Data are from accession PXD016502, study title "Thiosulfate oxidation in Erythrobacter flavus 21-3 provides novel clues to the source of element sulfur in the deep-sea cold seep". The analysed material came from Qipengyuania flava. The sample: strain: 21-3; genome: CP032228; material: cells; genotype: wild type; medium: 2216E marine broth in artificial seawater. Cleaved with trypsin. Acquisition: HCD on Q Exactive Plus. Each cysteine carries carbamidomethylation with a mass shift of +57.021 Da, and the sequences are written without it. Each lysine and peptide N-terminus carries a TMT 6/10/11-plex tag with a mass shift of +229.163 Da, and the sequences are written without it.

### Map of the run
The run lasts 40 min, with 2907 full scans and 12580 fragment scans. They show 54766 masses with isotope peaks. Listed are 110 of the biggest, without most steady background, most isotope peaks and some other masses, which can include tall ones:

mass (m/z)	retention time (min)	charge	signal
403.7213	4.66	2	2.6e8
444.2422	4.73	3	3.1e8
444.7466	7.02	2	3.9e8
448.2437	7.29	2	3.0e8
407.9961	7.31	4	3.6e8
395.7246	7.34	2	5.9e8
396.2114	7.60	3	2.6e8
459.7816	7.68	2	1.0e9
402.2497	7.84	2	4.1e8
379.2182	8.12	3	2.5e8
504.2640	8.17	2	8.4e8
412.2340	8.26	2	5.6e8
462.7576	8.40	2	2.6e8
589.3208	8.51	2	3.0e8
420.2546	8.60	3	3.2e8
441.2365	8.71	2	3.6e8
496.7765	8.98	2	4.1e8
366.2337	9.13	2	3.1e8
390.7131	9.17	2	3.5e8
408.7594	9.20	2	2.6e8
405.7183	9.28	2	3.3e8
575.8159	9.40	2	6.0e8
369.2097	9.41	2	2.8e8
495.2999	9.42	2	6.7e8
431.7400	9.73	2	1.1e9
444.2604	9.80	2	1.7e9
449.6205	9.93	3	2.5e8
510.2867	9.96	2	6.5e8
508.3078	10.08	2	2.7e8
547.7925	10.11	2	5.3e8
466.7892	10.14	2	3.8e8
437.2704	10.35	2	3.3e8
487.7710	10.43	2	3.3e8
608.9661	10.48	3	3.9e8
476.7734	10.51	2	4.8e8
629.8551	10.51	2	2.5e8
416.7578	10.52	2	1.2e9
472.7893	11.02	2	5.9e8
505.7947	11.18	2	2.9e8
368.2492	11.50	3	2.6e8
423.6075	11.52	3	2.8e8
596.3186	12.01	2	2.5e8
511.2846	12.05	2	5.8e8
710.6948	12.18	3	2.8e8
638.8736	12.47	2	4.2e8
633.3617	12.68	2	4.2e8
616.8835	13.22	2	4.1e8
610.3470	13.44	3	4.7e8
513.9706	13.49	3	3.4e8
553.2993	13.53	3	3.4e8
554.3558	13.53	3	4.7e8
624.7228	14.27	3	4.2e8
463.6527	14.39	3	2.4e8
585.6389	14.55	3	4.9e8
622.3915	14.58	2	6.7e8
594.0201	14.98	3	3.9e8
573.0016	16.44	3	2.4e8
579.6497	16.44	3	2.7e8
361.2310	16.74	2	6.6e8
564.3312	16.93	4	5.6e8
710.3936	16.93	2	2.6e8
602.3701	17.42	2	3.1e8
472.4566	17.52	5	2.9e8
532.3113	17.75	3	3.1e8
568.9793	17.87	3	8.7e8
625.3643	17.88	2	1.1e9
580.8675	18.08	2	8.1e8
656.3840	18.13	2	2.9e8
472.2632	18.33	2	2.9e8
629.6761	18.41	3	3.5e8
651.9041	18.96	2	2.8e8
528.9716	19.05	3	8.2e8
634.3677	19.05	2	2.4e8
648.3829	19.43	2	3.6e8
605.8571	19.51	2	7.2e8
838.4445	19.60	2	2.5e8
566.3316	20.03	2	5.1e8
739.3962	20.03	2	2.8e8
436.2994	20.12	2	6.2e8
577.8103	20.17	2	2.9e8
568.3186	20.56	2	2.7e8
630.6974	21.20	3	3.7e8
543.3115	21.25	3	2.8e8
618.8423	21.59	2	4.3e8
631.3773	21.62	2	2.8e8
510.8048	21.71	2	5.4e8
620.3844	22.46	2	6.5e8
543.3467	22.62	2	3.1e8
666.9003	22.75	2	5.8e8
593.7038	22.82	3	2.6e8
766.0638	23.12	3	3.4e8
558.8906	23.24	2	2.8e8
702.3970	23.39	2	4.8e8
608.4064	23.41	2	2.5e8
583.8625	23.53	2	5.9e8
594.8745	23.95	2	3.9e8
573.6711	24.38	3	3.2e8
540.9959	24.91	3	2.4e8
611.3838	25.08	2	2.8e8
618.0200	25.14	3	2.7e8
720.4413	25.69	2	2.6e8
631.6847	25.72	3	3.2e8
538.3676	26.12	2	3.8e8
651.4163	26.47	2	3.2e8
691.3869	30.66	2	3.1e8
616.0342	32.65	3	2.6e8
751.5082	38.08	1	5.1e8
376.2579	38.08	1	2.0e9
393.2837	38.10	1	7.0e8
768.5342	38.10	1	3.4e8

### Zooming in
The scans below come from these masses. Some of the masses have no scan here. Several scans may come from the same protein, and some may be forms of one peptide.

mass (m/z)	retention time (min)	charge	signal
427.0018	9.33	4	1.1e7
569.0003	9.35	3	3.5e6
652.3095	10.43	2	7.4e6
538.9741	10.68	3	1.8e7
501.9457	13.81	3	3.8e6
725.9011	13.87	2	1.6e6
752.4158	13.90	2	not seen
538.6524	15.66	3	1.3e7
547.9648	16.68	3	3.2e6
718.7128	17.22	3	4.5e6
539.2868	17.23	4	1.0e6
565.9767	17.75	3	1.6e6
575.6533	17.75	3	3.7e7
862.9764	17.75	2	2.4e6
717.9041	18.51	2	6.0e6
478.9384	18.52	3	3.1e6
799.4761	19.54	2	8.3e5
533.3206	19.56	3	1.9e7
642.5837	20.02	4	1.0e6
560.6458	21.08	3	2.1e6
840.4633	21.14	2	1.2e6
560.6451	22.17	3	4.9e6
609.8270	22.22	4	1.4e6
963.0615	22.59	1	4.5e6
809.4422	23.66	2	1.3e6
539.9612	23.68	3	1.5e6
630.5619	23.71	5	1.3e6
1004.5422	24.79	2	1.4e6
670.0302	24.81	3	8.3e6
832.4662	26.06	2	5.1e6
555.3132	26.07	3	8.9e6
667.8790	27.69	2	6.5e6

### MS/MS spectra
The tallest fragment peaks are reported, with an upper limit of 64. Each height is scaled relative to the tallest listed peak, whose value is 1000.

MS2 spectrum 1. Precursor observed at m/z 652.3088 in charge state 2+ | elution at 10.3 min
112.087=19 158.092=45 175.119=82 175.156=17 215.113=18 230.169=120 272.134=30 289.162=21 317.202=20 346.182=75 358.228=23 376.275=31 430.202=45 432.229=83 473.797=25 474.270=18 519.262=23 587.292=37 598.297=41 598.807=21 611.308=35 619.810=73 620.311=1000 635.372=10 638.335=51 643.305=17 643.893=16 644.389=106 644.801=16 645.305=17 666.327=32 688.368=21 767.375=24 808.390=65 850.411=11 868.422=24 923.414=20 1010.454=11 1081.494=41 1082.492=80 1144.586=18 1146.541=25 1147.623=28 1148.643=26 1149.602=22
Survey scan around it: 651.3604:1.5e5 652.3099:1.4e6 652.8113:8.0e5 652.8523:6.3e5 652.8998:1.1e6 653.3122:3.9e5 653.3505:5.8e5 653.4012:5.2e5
Top hit: SDSFTTM(+15.99)GGR
Estimated probability: 0.99
Annotation:
112.087	imm. R-NH3
158.092	y1-NH3
175.119	y1
215.113	y2-NH3
230.169	intact tag
272.134	y3-NH3
289.162	y3
317.202	b1
432.229	b2
519.262	b3
620.311	p-CH4SO(2+)
638.335	a4
643.305	p-H2O(2+)
666.327	b4
767.375	b5
808.390	y8-CH4SO
850.411	b6-H2O
868.422	b6
923.414	y9-CH4SO

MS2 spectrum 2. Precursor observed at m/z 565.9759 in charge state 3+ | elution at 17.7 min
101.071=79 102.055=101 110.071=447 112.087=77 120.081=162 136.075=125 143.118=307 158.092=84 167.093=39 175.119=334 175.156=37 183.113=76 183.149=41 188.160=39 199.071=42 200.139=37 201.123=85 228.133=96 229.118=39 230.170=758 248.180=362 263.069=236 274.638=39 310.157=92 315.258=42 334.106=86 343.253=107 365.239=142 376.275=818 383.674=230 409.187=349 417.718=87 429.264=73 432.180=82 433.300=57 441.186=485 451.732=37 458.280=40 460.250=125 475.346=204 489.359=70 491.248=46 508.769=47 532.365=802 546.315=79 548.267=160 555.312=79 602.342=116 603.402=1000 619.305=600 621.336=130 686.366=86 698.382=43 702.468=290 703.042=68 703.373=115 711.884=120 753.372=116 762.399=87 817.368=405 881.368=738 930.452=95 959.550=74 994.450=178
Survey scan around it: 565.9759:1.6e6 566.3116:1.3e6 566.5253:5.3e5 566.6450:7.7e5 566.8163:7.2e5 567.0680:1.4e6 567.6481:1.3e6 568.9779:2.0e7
Top hit: GM(+15.99)GGAM(+15.99)DLVAGVK
Estimated probability: 0.99
Annotation:
228.133	internal-VAG
230.170	intact tag
334.106	internal-AM(+15.99)D
376.275	y1
475.346	y2
491.248	b3
532.365	y3
548.267	b4
555.312	b5-CH4SO
603.402	y4
619.305	b5
702.468	y5
817.368	b7-CH4SO
881.368	b7
930.452	b8-CH4SO
994.450	b8

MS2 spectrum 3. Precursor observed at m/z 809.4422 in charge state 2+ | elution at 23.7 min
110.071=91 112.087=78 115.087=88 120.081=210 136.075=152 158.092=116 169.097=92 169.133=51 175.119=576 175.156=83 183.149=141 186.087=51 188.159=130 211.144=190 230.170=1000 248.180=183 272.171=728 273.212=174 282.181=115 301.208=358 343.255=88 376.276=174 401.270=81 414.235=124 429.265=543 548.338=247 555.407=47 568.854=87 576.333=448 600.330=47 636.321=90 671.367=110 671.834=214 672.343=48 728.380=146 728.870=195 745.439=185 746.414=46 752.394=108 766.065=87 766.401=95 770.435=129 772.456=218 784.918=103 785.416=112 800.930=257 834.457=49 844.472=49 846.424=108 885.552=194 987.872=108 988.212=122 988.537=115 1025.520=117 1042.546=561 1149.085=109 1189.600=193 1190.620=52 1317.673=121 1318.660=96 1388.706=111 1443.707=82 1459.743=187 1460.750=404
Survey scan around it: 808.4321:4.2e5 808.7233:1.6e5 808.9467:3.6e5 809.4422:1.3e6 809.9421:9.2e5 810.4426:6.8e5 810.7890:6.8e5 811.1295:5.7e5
Top hit: AQFPVLLCNGNR
Estimated probability: 0.99
Annotation:
112.087	imm. R-NH3
120.081	imm. F
158.092	y1-NH3
175.119	y1
230.170	intact tag
273.212	a1
301.208	b1
401.270	a2
429.265	b2
548.338	a3
576.333	b3
772.456	b5
800.930	p-NH3(2+)
846.424	y7
1025.520	y9-NH3
1042.546	y9
1317.673	y11

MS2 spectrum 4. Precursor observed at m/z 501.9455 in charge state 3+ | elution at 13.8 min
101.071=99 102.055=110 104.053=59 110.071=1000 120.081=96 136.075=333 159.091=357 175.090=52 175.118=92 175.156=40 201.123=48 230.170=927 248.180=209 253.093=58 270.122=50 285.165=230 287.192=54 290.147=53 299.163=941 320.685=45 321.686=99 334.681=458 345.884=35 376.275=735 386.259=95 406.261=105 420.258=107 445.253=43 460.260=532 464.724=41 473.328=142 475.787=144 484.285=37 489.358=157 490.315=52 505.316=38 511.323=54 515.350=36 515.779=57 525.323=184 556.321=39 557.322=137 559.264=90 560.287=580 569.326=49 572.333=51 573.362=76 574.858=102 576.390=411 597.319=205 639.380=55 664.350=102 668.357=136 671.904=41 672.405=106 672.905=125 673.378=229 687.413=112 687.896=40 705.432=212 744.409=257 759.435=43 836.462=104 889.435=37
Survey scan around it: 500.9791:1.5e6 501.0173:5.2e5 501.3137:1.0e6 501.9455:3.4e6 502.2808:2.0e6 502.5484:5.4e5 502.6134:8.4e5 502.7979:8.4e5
Top hit: TEHAMESLK
Estimated probability: 0.99
Annotation:
102.055	imm. E
104.053	imm. M
110.071	imm. H
201.123	internal-SL
230.170	intact tag
299.163	b3(2+)
334.681	b4(2+)
376.275	y1
445.253	y6-H2O(2+)
460.260	b2
464.724	b6(2+)
489.358	y2
569.326	a3
576.390	y3
597.319	b3
668.357	b4
705.432	y4

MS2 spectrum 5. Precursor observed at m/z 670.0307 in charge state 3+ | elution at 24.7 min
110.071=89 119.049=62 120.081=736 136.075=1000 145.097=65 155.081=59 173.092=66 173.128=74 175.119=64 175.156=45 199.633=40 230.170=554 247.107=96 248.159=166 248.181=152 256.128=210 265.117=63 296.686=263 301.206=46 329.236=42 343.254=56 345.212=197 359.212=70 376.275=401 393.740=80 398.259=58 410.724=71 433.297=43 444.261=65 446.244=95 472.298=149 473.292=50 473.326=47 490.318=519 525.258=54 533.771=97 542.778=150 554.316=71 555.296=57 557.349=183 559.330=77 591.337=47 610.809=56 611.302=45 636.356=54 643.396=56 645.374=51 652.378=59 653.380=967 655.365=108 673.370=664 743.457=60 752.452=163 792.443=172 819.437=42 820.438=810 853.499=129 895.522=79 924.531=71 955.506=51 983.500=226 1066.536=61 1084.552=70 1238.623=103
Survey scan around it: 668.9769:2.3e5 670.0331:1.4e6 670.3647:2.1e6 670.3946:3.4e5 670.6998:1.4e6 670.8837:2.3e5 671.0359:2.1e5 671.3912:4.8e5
Top hit: EISNFYTATVYNK
Estimated probability: 0.99
Annotation:
120.081	imm. F
136.075	imm. Y
145.097	internal-TA-CO
155.081	internal-TA-H2O
173.092	internal-TA
230.170	intact tag
247.107	internal-YT-H2O
265.117	internal-YT
359.212	b1
376.275	y1
472.298	b2
473.292	y2-NH3
490.318	y2
559.330	b3
636.356	y3-NH3
645.374	a4
653.380	y3
655.365	b4-H2O
673.370	b4
752.452	y4
792.443	a5
820.438	b5
853.499	y5
924.531	y6
955.506	a6
983.500	b6
1066.536	b7-H2O
1084.552	b7
1238.623	b9-H2O

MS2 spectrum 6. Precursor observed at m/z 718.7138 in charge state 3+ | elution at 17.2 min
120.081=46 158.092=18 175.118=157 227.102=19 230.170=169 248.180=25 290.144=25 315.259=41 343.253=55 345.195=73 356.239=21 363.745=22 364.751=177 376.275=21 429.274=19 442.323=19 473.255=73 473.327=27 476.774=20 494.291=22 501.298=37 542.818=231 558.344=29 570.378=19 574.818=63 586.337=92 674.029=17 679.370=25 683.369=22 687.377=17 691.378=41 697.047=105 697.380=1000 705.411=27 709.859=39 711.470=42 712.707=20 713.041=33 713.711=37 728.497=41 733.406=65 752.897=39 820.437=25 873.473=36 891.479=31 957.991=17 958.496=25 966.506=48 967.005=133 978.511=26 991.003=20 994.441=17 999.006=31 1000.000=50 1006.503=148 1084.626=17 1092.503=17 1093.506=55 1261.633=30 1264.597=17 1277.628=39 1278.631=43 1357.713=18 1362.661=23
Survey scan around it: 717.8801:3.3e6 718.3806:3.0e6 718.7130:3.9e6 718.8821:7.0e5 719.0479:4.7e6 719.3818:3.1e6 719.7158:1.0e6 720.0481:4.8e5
Top hit: DQLFSADM(+15.99)GSEPVKR
Estimated probability: 0.99
Annotation:
120.081	imm. F
158.092	y1-NH3
175.118	y1
230.170	intact tag
345.195	b1
356.239	y4-NH3(2+)
364.751	y4(2+)
429.274	y5(2+)
473.255	b2
501.298	y7(2+)
542.818	y8-CH4SO(2+)
558.344	a3
574.818	y8(2+)
586.337	b3
697.380	p-CH4SO(3+)
705.411	a4
711.470	y4-NH3
712.707	p-H2O(3+)
713.041	p-NH3(3+)
728.497	y4
733.406	b4
820.437	b5
873.473	b6-H2O
891.479	b6
978.511	a7
1006.503	b7
1084.626	y8-CH4SO

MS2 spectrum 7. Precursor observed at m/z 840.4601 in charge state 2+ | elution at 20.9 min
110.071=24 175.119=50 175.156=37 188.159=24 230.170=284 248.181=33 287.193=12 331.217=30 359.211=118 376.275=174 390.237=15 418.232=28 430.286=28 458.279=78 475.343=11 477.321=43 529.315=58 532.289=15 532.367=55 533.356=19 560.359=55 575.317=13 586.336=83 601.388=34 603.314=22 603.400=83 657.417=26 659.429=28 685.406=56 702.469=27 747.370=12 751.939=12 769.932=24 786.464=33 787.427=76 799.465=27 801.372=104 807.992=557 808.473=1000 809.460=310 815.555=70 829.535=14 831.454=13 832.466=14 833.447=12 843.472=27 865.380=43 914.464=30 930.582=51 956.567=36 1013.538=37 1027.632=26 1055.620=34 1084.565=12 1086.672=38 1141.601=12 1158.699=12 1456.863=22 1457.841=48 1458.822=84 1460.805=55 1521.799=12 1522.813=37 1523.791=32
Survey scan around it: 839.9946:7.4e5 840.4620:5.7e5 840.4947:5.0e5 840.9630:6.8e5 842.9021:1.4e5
Relative to scan 2, this peptide measures about 16.00 Da lighter. The peaks in common include scan 2's y1, y2, y3, y4 and y5. Moved by the same mass: scan 2's b5 to 603.314, b7 to 865.380.
Top hit: GMGGAM(+15.99)DLVAGVK
Estimated probability: 0.90
Annotation:
230.170	intact tag
287.193	b1
376.275	y1
390.237	a2
418.232	b2
475.343	y2
532.367	y3
575.317	a5
603.314	b5
603.400	y4
702.469	y5
801.372	b7-CH4SO
815.555	y6
831.454	p-H2O(2+)
865.380	b7
914.464	b8-CH4SO
930.582	y7
1084.565	b10-CH4SO

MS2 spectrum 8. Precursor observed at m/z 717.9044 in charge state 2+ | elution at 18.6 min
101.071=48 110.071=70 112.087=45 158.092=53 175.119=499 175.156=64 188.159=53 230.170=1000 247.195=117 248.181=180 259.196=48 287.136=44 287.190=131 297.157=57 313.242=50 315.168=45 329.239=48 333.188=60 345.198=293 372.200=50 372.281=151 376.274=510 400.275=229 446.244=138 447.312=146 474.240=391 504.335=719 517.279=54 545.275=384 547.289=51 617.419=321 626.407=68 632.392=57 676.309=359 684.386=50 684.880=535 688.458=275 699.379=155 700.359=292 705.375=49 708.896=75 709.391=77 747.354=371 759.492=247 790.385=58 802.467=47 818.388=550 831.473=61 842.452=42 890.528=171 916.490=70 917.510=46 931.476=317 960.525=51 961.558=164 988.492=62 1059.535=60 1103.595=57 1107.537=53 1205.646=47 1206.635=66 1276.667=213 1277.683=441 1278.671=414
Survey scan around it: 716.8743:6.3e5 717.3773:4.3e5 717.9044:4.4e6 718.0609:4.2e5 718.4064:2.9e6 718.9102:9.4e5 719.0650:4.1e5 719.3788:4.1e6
Top hit: DEAMAAIGAK
Estimated probability: 0.99
Annotation:
230.170	intact tag
345.198	b1
376.274	y1
446.244	a2
447.312	y2
474.240	b2
504.335	y3
517.279	a3
545.275	b3
617.419	y4
676.309	b4
688.458	y5
708.896	p-H2O(2+)
709.391	p-NH3(2+)
747.354	b5
759.492	y6
818.388	b6
890.528	y7
931.476	b7
961.558	y8
988.492	b8
1059.535	b9

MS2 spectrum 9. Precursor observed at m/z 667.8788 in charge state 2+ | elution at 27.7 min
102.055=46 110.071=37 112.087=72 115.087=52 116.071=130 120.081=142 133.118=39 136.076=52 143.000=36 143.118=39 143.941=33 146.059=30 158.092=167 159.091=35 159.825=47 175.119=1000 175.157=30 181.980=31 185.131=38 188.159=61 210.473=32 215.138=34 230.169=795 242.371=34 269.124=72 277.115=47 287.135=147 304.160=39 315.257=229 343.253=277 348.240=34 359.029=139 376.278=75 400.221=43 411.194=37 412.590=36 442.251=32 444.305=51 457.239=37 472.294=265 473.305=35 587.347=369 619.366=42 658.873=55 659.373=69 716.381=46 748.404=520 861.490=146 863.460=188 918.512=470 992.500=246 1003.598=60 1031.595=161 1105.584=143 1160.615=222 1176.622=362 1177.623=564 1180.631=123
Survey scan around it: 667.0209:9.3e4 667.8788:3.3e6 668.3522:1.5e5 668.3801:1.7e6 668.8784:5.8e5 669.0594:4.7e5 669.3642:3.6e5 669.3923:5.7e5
Top hit: LEFELGLER
Estimated probability: 0.99
Annotation:
102.055	imm. E
112.087	imm. R-NH3
120.081	imm. F
158.092	y1-NH3
175.119	y1
230.169	intact tag
277.115	internal-EF
287.135	y2-NH3
304.160	y2
315.257	a1
343.253	b1
400.221	y3-NH3
444.305	a2
457.239	y4-NH3
472.294	b2
587.347	y5
619.366	b3
658.873	p-H2O(2+)
659.373	p-H2O(2+) iso1
748.404	b4
861.490	b5
863.460	y7
918.512	b6
992.500	y8
1003.598	a7
1031.595	b7

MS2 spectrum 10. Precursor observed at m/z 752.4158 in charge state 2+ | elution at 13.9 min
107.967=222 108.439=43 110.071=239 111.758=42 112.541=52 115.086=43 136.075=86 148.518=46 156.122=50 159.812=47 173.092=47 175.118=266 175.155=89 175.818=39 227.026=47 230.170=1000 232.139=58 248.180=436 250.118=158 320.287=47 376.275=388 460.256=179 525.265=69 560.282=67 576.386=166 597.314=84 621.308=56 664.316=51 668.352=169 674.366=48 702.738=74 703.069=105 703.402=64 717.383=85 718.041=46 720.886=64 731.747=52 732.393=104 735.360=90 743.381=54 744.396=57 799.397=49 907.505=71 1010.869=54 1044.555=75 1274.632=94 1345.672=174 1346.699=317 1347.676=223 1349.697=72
Same neutral mass as scan 4, at another charge and at about the same time. Shared peaks include scan 4's b2, b3, b4, y1 and y3.
Top hit: TEHAMESLK
Estimated probability: 0.99
Annotation:
110.071	imm. H
230.170	intact tag
376.275	y1
460.256	b2
576.386	y3
597.314	b3
668.352	b4
799.397	b5
907.505	y6
1044.555	y7

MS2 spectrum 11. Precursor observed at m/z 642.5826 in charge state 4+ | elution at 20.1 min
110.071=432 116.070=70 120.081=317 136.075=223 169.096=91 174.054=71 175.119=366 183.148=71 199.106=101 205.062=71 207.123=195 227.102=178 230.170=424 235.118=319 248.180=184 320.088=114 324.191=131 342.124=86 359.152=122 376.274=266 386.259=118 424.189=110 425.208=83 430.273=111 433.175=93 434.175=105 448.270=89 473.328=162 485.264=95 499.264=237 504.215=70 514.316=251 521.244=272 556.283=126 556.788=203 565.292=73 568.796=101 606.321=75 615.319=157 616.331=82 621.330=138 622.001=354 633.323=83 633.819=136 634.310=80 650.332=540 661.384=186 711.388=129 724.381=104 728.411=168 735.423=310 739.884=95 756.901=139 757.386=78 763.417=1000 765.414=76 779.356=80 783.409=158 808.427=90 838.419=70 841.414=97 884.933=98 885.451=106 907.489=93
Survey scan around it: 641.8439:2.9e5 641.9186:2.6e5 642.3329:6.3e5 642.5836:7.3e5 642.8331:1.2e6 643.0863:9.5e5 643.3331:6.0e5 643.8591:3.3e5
Top hit: GVQFPEDSGPLAHPIRPDSYR
Estimated probability: 0.85
Annotation:
110.071	imm. H
120.081	imm. F
136.075	imm. Y
175.119	y1
230.170	intact tag
386.259	b2
425.208	y3
514.316	b3
606.321	y10(2+)
661.384	b4
711.388	y12(2+)
739.884	y13(2+)
783.409	y14(2+)

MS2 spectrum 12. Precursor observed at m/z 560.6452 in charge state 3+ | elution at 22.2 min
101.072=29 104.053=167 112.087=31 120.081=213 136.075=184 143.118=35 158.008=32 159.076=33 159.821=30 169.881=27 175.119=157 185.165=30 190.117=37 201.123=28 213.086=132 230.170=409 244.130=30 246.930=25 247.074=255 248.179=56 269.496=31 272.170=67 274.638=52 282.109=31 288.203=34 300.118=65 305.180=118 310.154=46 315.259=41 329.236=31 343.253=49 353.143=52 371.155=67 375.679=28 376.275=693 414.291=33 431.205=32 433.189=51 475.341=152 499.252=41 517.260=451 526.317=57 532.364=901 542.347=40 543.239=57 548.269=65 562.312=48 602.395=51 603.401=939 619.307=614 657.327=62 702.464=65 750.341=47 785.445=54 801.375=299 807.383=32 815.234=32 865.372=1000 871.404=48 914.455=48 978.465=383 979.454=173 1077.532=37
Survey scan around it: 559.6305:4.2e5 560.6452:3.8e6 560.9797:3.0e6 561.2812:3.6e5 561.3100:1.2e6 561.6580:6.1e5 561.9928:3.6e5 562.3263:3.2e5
Same neutral mass as scan 7, in a different charge state. A modification may sit on another residue here, which would move the fragments between the two sites. Shared peaks include that scan's b7, y1, y2, y3, y4 and y5.
Top hit: GM(+15.99)GGAMDLVAGVK
Estimated probability: 0.99
Annotation:
104.053	imm. M
230.170	intact tag
247.074	internal-MD
376.275	y1
475.341	y2
532.364	y3
548.269	b4
603.401	y4
619.307	b5
702.464	y5
750.341	b6
801.375	b7-CH4SO
865.372	b7
914.455	b8-CH4SO
978.465	b8
1077.532	b9

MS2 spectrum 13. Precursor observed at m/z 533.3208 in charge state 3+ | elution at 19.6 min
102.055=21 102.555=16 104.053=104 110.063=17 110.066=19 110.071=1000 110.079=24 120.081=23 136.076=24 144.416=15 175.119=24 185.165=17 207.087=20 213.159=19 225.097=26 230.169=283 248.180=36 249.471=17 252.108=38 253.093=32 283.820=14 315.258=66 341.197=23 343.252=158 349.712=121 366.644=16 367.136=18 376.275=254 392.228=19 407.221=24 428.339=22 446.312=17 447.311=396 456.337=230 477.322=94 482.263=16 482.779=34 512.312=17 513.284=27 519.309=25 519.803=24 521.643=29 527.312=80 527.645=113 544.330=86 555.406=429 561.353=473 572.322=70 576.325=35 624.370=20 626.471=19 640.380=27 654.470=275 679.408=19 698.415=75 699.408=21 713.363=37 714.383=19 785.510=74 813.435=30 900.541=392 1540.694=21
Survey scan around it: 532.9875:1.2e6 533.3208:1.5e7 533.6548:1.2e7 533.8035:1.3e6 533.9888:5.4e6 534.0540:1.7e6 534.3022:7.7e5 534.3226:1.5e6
Top hit: IIVVMDHNAK
Estimated probability: 0.99
Annotation:
104.053	imm. M
110.071	imm. H
185.165	internal-IV-CO
213.159	internal-IV
225.097	internal-DH-CO
230.169	intact tag
252.108	internal-HN
253.093	internal-DH
315.258	a1
341.197	y4-NH3(2+)
343.252	b1
349.712	y4(2+)
367.136	internal-DHN
376.275	y1
407.221	y5(2+)
428.339	a2
447.311	y2
456.337	b2
519.309	b7(2+)
527.312	p-H2O(3+)
527.645	p-NH3(3+)
544.330	y3-NH3
555.406	b3
561.353	y3
576.325	b8(2+)
654.470	b4
698.415	y4
785.510	b5
813.435	y5
900.541	b6

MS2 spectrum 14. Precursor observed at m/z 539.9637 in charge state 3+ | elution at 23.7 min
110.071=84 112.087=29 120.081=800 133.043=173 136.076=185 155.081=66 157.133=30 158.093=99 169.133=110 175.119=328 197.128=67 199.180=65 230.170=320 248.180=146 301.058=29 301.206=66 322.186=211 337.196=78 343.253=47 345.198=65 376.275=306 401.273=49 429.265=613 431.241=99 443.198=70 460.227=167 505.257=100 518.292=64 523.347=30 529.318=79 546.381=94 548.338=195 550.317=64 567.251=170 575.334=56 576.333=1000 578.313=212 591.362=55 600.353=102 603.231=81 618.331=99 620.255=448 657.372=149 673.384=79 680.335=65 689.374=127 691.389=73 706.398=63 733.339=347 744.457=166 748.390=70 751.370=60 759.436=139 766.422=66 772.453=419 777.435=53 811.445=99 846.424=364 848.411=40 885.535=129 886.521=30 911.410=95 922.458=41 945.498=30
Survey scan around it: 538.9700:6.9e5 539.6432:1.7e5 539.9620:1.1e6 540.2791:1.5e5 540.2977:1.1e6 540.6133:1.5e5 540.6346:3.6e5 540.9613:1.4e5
The same neutral mass as scan 3, at another charge and at about the same time. Recurring here: scan 3's b1, b2, b3, b5, y1 and y7.
Top hit: AQFPVLLCNGNR
Estimated probability: 0.99
Annotation:
112.087	imm. R-NH3
120.081	imm. F
133.043	imm. C(cam)
158.093	y1-NH3
169.133	internal-PV-CO
175.119	y1
197.128	internal-PV
230.170	intact tag
301.206	b1
401.273	a2
429.265	b2
443.198	y4-NH3
460.227	y4
548.338	a3
576.333	b3
603.231	y5-NH3
620.255	y5
673.384	b4
733.339	y6
744.457	a5
772.453	b5
846.424	y7
885.535	b6
945.498	y8

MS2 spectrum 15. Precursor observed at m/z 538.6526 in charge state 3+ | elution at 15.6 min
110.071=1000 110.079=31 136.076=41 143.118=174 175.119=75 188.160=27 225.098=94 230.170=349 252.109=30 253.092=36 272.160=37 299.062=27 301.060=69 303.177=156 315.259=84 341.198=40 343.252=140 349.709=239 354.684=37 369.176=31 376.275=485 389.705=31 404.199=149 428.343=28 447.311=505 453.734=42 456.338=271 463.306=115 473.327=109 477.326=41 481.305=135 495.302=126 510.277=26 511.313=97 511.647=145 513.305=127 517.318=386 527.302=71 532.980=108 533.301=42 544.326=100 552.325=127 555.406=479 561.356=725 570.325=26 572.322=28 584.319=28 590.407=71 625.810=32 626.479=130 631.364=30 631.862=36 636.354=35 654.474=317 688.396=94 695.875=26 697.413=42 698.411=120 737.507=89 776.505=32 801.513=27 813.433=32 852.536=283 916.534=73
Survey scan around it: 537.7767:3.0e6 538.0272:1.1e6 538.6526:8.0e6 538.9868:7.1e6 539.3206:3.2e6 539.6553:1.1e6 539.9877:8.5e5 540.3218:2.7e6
Compared with scan 13, the neutral mass is about 16.00 Da heavier. Recurring here: that scan's b3, b4, y1, y2, y3, y4, y4(2+) and y5. Shifted by that mass, divided by the ion's charge: that scan's b5 to 801.513, b6 to 916.534, b7(2+) to 527.302, b8(2+) to 584.319.
Top hit: IIVVM(+15.99)DHNAK
Estimated probability: 0.99
Annotation:
110.071	imm. H
225.098	internal-DH-CO
230.170	intact tag
252.109	internal-HN
253.092	internal-DH
315.259	a1
341.198	y4-NH3(2+)
343.252	b1
349.709	y4(2+)
376.275	y1
428.343	a2
447.311	y2
456.338	b2
517.318	p-CH4SO(3+)
527.302	b7(2+)
532.980	p-NH3(3+)
544.326	y3-NH3
555.406	b3
561.356	y3
584.319	b8(2+)
626.479	a4
636.354	y9(2+)
654.474	b4
698.411	y4
737.507	b5-CH4SO
801.513	b5
813.433	y5
852.536	b6-CH4SO
916.534	b6

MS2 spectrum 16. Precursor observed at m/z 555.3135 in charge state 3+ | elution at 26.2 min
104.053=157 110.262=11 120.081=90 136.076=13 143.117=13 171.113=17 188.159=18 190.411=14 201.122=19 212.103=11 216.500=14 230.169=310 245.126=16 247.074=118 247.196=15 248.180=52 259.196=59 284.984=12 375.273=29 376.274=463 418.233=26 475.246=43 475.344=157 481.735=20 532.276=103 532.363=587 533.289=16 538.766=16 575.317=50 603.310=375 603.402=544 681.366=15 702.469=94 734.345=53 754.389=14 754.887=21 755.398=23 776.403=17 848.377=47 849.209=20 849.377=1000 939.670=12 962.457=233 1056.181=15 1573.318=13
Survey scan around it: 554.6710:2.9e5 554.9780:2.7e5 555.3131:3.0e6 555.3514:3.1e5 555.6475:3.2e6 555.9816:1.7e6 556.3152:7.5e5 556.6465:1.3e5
Relative to scan 7, this peptide measures about 15.99 Da lighter. Recurring here: scan 7's b2, b5, y1, y2, y3, y4 and y5. Shifted by that mass: scan 7's b7 to 849.377.
Top hit: GMGGAMDLVAGVK
Estimated probability: 0.99
Annotation:
104.053	imm. M
143.117	internal-VA-CO
171.113	internal-VA
230.169	intact tag
247.074	internal-MD
259.196	a1
376.274	y1
418.233	b2
475.246	b3
475.344	y2
532.276	b4
532.363	y3
575.317	a5
603.310	b5
603.402	y4
702.469	y5
734.345	b6
849.377	b7
962.457	b8

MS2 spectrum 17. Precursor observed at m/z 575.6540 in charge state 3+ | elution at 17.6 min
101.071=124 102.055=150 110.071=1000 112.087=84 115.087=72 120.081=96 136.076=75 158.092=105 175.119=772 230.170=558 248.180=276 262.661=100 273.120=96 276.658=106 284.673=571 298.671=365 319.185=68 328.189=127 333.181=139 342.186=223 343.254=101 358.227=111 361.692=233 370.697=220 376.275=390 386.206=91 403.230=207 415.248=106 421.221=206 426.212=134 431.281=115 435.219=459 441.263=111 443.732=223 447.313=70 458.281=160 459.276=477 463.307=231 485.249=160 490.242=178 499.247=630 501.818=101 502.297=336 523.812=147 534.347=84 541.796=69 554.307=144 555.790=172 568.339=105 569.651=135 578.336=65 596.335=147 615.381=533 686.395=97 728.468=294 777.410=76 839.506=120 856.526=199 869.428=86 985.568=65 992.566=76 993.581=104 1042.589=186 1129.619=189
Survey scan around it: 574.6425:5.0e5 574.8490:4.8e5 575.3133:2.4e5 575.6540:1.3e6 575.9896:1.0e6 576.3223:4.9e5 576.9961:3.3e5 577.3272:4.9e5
Top hit: AGTHSGEQLLVLDR
Estimated probability: 0.99
Annotation:
101.071	imm. Q
102.055	imm. E
110.071	imm. H
112.087	imm. R-NH3
158.092	y1-NH3
175.119	y1
230.170	intact tag
273.120	y2-NH3
298.671	b4(2+)
328.189	internal-VLD
333.181	b5-H2O(2+)
342.186	b5(2+)
358.227	b2
361.692	b6-H2O(2+)
370.697	b6(2+)
386.206	y3-NH3
403.230	y3
426.212	b7-H2O(2+)
431.281	a3
435.219	b7(2+)
441.263	b3-H2O
459.276	b3
490.242	b8-H2O(2+)
499.247	b8(2+)
502.297	y4
555.790	b9(2+)
568.339	a4
569.651	p-H2O(3+)
596.335	b4
615.381	y5
728.468	y6
839.506	y7-NH3
856.526	y7
869.428	b7
985.568	y8
1042.589	y9
1129.619	y10

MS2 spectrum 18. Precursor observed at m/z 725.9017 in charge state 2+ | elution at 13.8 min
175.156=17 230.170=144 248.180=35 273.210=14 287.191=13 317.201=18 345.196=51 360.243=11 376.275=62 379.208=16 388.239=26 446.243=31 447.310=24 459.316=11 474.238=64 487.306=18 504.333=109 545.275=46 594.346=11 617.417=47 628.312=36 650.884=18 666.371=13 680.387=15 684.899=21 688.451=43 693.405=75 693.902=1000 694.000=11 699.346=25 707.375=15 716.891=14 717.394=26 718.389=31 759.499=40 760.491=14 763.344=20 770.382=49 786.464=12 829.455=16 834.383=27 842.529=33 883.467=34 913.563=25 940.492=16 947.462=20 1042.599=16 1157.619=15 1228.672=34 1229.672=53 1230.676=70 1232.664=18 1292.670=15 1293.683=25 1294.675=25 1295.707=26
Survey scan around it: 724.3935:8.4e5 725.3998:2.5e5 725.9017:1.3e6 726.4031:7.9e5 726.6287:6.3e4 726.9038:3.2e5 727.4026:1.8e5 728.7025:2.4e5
Compared with scan 8, the neutral mass is about 15.99 Da heavier. Recurring here: that scan's b1, b2, b3, y1, y2, y3, y4 and y5. Moved by the same mass: scan 8's b5 to 763.344, b6 to 834.383, b7 to 947.462.
Top hit: DEAM(+15.99)AAIGAK
Estimated probability: 0.99
Annotation:
230.170	intact tag
317.201	a1
345.196	b1
376.275	y1
446.243	a2
447.310	y2
474.238	b2
487.306	y3-NH3
504.333	y3
545.275	b3
617.417	y4
628.312	b4-CH4SO
688.451	y5
693.902	p-CH4SO(2+)
699.346	b5-CH4SO
716.891	p-H2O(2+)
763.344	b5
770.382	b6-CH4SO
834.383	b6
842.529	y7-CH4SO
883.467	b7-CH4SO
913.563	y8-CH4SO
940.492	b8-CH4SO
947.462	b7
1042.599	y9-CH4SO

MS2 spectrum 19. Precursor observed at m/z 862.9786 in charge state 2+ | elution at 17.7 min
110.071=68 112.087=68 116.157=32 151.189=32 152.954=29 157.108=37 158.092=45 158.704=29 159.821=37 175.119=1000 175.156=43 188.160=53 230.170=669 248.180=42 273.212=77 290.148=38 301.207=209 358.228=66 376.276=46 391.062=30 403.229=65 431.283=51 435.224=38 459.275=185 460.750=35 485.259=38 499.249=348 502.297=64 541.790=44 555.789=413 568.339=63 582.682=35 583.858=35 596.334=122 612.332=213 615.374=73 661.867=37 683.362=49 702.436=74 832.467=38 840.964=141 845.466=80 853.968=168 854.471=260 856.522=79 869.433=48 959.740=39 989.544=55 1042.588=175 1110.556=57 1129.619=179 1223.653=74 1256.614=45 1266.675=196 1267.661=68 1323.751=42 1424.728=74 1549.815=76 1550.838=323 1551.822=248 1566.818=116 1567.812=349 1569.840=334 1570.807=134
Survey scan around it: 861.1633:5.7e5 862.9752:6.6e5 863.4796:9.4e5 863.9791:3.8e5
Same neutral mass as scan 17, in a different charge state and at about the same time. Shared peaks include that scan's b9(2+), y1, y3, y4, y5, y7, y9 and y10.
Top hit: AGTHSGEQLLVLDR
Estimated probability: 0.99
Annotation:
110.071	imm. H
112.087	imm. R-NH3
157.108	y1-H2O
158.092	y1-NH3
175.119	y1
230.170	intact tag
273.212	a1
290.148	y2
301.207	b1
358.228	b2
403.229	y3
431.283	a3
435.224	b7(2+)
459.275	b3
499.249	b8(2+)
502.297	y4
555.789	b9(2+)
568.339	a4
596.334	b4
612.332	b10(2+)
615.374	y5
661.867	b11(2+)
683.362	b5
853.968	p-H2O(2+)
854.471	p-NH3(2+)
856.522	y7
869.433	b7
1042.588	y9
1129.619	y10
1223.653	b10
1266.675	y11
1550.838	b13

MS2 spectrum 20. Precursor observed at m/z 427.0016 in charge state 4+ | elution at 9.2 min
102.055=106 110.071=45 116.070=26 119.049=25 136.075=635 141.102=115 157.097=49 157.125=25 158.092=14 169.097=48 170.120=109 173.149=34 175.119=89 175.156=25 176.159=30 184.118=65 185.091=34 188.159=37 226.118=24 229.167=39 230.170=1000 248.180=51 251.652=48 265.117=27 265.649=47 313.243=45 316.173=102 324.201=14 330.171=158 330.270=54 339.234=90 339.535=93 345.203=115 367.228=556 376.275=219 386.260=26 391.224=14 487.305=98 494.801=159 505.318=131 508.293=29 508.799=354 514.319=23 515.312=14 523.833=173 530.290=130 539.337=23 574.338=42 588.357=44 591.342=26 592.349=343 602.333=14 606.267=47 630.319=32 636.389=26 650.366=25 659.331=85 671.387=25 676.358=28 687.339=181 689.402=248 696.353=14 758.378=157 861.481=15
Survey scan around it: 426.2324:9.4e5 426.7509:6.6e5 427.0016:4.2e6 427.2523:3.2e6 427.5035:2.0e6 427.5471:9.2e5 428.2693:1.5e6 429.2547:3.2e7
Top hit: HYEKPSEK
Estimated probability: 0.99
Annotation:
102.055	imm. E
110.071	imm. H
136.075	imm. Y
157.097	internal-PS-CO
184.118	b1(2+)
185.091	internal-PS
230.170	intact tag
265.649	b2(2+)
330.171	b3(2+)
339.234	a1
339.535	b4(3+)
345.203	y4(2+)
367.228	b1
376.275	y1
487.305	y2-H2O
505.318	y2
508.799	b4(2+)
523.833	y5(2+)
530.290	b2
574.338	y3-H2O
588.357	y6(2+)
592.349	y3
650.366	internal-YEK
659.331	b3
671.387	y4-H2O
689.402	y4

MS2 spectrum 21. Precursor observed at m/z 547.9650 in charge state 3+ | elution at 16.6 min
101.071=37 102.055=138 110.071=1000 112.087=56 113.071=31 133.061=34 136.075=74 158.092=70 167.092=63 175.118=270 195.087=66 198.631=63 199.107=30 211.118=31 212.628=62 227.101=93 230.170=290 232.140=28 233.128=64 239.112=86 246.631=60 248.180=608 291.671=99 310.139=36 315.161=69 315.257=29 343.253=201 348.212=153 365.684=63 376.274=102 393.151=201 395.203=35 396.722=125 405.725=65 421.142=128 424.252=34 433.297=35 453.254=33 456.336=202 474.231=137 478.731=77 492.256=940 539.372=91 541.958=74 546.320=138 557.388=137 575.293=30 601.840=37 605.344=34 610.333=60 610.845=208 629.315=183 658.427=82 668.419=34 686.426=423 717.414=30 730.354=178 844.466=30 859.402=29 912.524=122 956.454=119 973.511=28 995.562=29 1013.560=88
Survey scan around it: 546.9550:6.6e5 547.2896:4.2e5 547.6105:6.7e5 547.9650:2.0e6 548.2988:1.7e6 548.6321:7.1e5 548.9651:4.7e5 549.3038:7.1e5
Top hit: LLTEPETHPYGR
Estimated probability: 0.99
Annotation:
102.055	imm. E
110.071	imm. H
112.087	imm. R-NH3
136.075	imm. Y
158.092	y1-NH3
175.118	y1
199.107	internal-EP-CO
211.118	internal-TH-CO
227.101	internal-EP
230.170	intact tag
232.140	y2
239.112	internal-TH
246.631	y4(2+)
315.161	y5(2+)
315.257	a1
343.253	b1
365.684	y6(2+)
395.203	y3
456.336	b2
478.731	y8(2+)
492.256	y4
539.372	b3-H2O
541.958	p-H2O(3+)
557.388	b3
629.315	y5
658.427	a4
668.419	b4-H2O
686.426	b4
730.354	y6
859.402	y7
912.524	b6
956.454	y8
995.562	b7-H2O
1013.560	b7

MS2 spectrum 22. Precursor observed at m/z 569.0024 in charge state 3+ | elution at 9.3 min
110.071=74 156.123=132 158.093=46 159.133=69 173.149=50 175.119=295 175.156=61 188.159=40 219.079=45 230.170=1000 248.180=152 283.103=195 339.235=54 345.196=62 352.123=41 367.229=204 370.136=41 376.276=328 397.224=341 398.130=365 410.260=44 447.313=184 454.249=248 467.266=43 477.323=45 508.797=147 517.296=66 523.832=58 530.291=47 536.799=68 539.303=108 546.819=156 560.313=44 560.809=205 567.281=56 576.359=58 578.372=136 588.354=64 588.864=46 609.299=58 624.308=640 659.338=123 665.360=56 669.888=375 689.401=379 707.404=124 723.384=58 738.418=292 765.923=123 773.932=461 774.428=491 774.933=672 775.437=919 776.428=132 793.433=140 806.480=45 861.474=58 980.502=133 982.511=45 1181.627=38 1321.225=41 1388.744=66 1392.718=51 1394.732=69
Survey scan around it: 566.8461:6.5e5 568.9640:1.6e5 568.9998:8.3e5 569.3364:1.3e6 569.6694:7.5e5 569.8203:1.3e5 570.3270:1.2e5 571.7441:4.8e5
The same neutral mass as scan 20, at another charge and at about the same time. The peaks in common include that scan's b1, b2, b3, b4(2+), y1, y4, y5(2+) and y6(2+).
Top hit: HYEKPSEK
Estimated probability: 0.95
Annotation:
110.071	imm. H
230.170	intact tag
339.235	a1
367.229	b1
376.276	y1
508.797	b4(2+)
523.832	y5(2+)
530.291	b2
588.354	y6(2+)
659.338	b3
665.360	b7(2+)
669.888	y7(2+)
689.401	y4

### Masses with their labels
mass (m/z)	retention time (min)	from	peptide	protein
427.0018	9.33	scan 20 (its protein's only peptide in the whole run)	HYEKPSEK	rpsU (rests on one peptide)
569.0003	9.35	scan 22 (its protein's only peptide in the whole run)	HYEKPSEK	rpsU (rests on one peptide)
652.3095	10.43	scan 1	SDSFTTM(+15.99)GGR	Aminopeptidase N (A0A5P6N8I5)
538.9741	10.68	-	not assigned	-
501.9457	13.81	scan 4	TEHAMESLK	Aminopeptidase N (A0A5P6N8I5)
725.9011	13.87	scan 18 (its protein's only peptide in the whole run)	DEAM(+15.99)AAIGAK	Uncharacterized protein (A0A5P6NC74) (rests on one peptide)
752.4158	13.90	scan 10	TEHAMESLK	Aminopeptidase N (A0A5P6N8I5)
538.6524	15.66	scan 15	IIVVM(+15.99)DHNAK	CoA transferase subunit B (A0A3T1CLH5)
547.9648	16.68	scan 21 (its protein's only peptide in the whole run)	LLTEPETHPYGR	Uncharacterized protein (A0A5P6ND78) (rests on one peptide)
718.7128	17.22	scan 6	DQLFSADM(+15.99)GSEPVKR	Aminopeptidase N (A0A5P6N8I5)
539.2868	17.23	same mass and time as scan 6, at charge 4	DQLFSADM(+15.99)GSEPVKR	Aminopeptidase N (A0A5P6N8I5)
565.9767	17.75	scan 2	GM(+15.99)GGAM(+15.99)DLVAGVK	CoA transferase subunit B (A0A3T1CLH5)
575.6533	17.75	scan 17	AGTHSGEQLLVLDR	Aminopeptidase N (A0A5P6N8I5)
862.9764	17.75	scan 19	AGTHSGEQLLVLDR	Aminopeptidase N (A0A5P6N8I5)
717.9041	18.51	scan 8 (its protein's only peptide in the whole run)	DEAMAAIGAK	Uncharacterized protein (A0A5P6NC74) (rests on one peptide)
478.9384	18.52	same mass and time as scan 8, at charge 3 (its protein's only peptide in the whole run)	DEAMAAIGAK	Uncharacterized protein (A0A5P6NC74) (rests on one peptide)
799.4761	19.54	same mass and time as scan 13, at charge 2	IIVVMDHNAK	CoA transferase subunit B (A0A3T1CLH5)
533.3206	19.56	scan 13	IIVVMDHNAK	CoA transferase subunit B (A0A3T1CLH5)
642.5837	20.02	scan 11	GVQFPEDSGPLAHPIRPDSYR	Aminopeptidase N (A0A5P6N8I5)
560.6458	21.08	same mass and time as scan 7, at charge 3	GMGGAM(+15.99)DLVAGVK	CoA transferase subunit B (A0A3T1CLH5)
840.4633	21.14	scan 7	GMGGAM(+15.99)DLVAGVK	CoA transferase subunit B (A0A3T1CLH5)
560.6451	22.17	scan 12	GM(+15.99)GGAMDLVAGVK	CoA transferase subunit B (A0A3T1CLH5)
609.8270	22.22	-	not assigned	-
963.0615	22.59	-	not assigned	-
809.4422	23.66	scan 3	AQFPVLLCNGNR	Aminopeptidase N (A0A5P6N8I5)
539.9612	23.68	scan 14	AQFPVLLCNGNR	Aminopeptidase N (A0A5P6N8I5)
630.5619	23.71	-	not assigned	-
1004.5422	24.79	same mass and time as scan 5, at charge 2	EISNFYTATVYNK	Aminopeptidase N (A0A5P6N8I5)
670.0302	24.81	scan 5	EISNFYTATVYNK	Aminopeptidase N (A0A5P6N8I5)
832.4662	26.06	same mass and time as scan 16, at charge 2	GMGGAMDLVAGVK	CoA transferase subunit B (A0A3T1CLH5)
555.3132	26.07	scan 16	GMGGAMDLVAGVK	CoA transferase subunit B (A0A3T1CLH5)
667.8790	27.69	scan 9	LEFELGLER	Aminopeptidase N (A0A5P6N8I5)

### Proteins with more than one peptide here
- Scans 1, 3, 4, 5, 6, 9, 10, 11, 14, 17 and 19: 8 peptides of Aminopeptidase N (D0Y83_02510, A0A5P6N8I5, Qipengyuania flava). These scans cover residues 46-54, 173-184, 222-231, 247-255, 351-365, 374-407 and 516-529 of its 885 residues.
- Scans 2, 7, 12, 13, 15 and 16: 2 peptides of CoA transferase subunit B (D0Y83_15610, A0A3T1CLH5, Qipengyuania flava). These scans cover residues 125-137 and 139-148 of its 213 residues.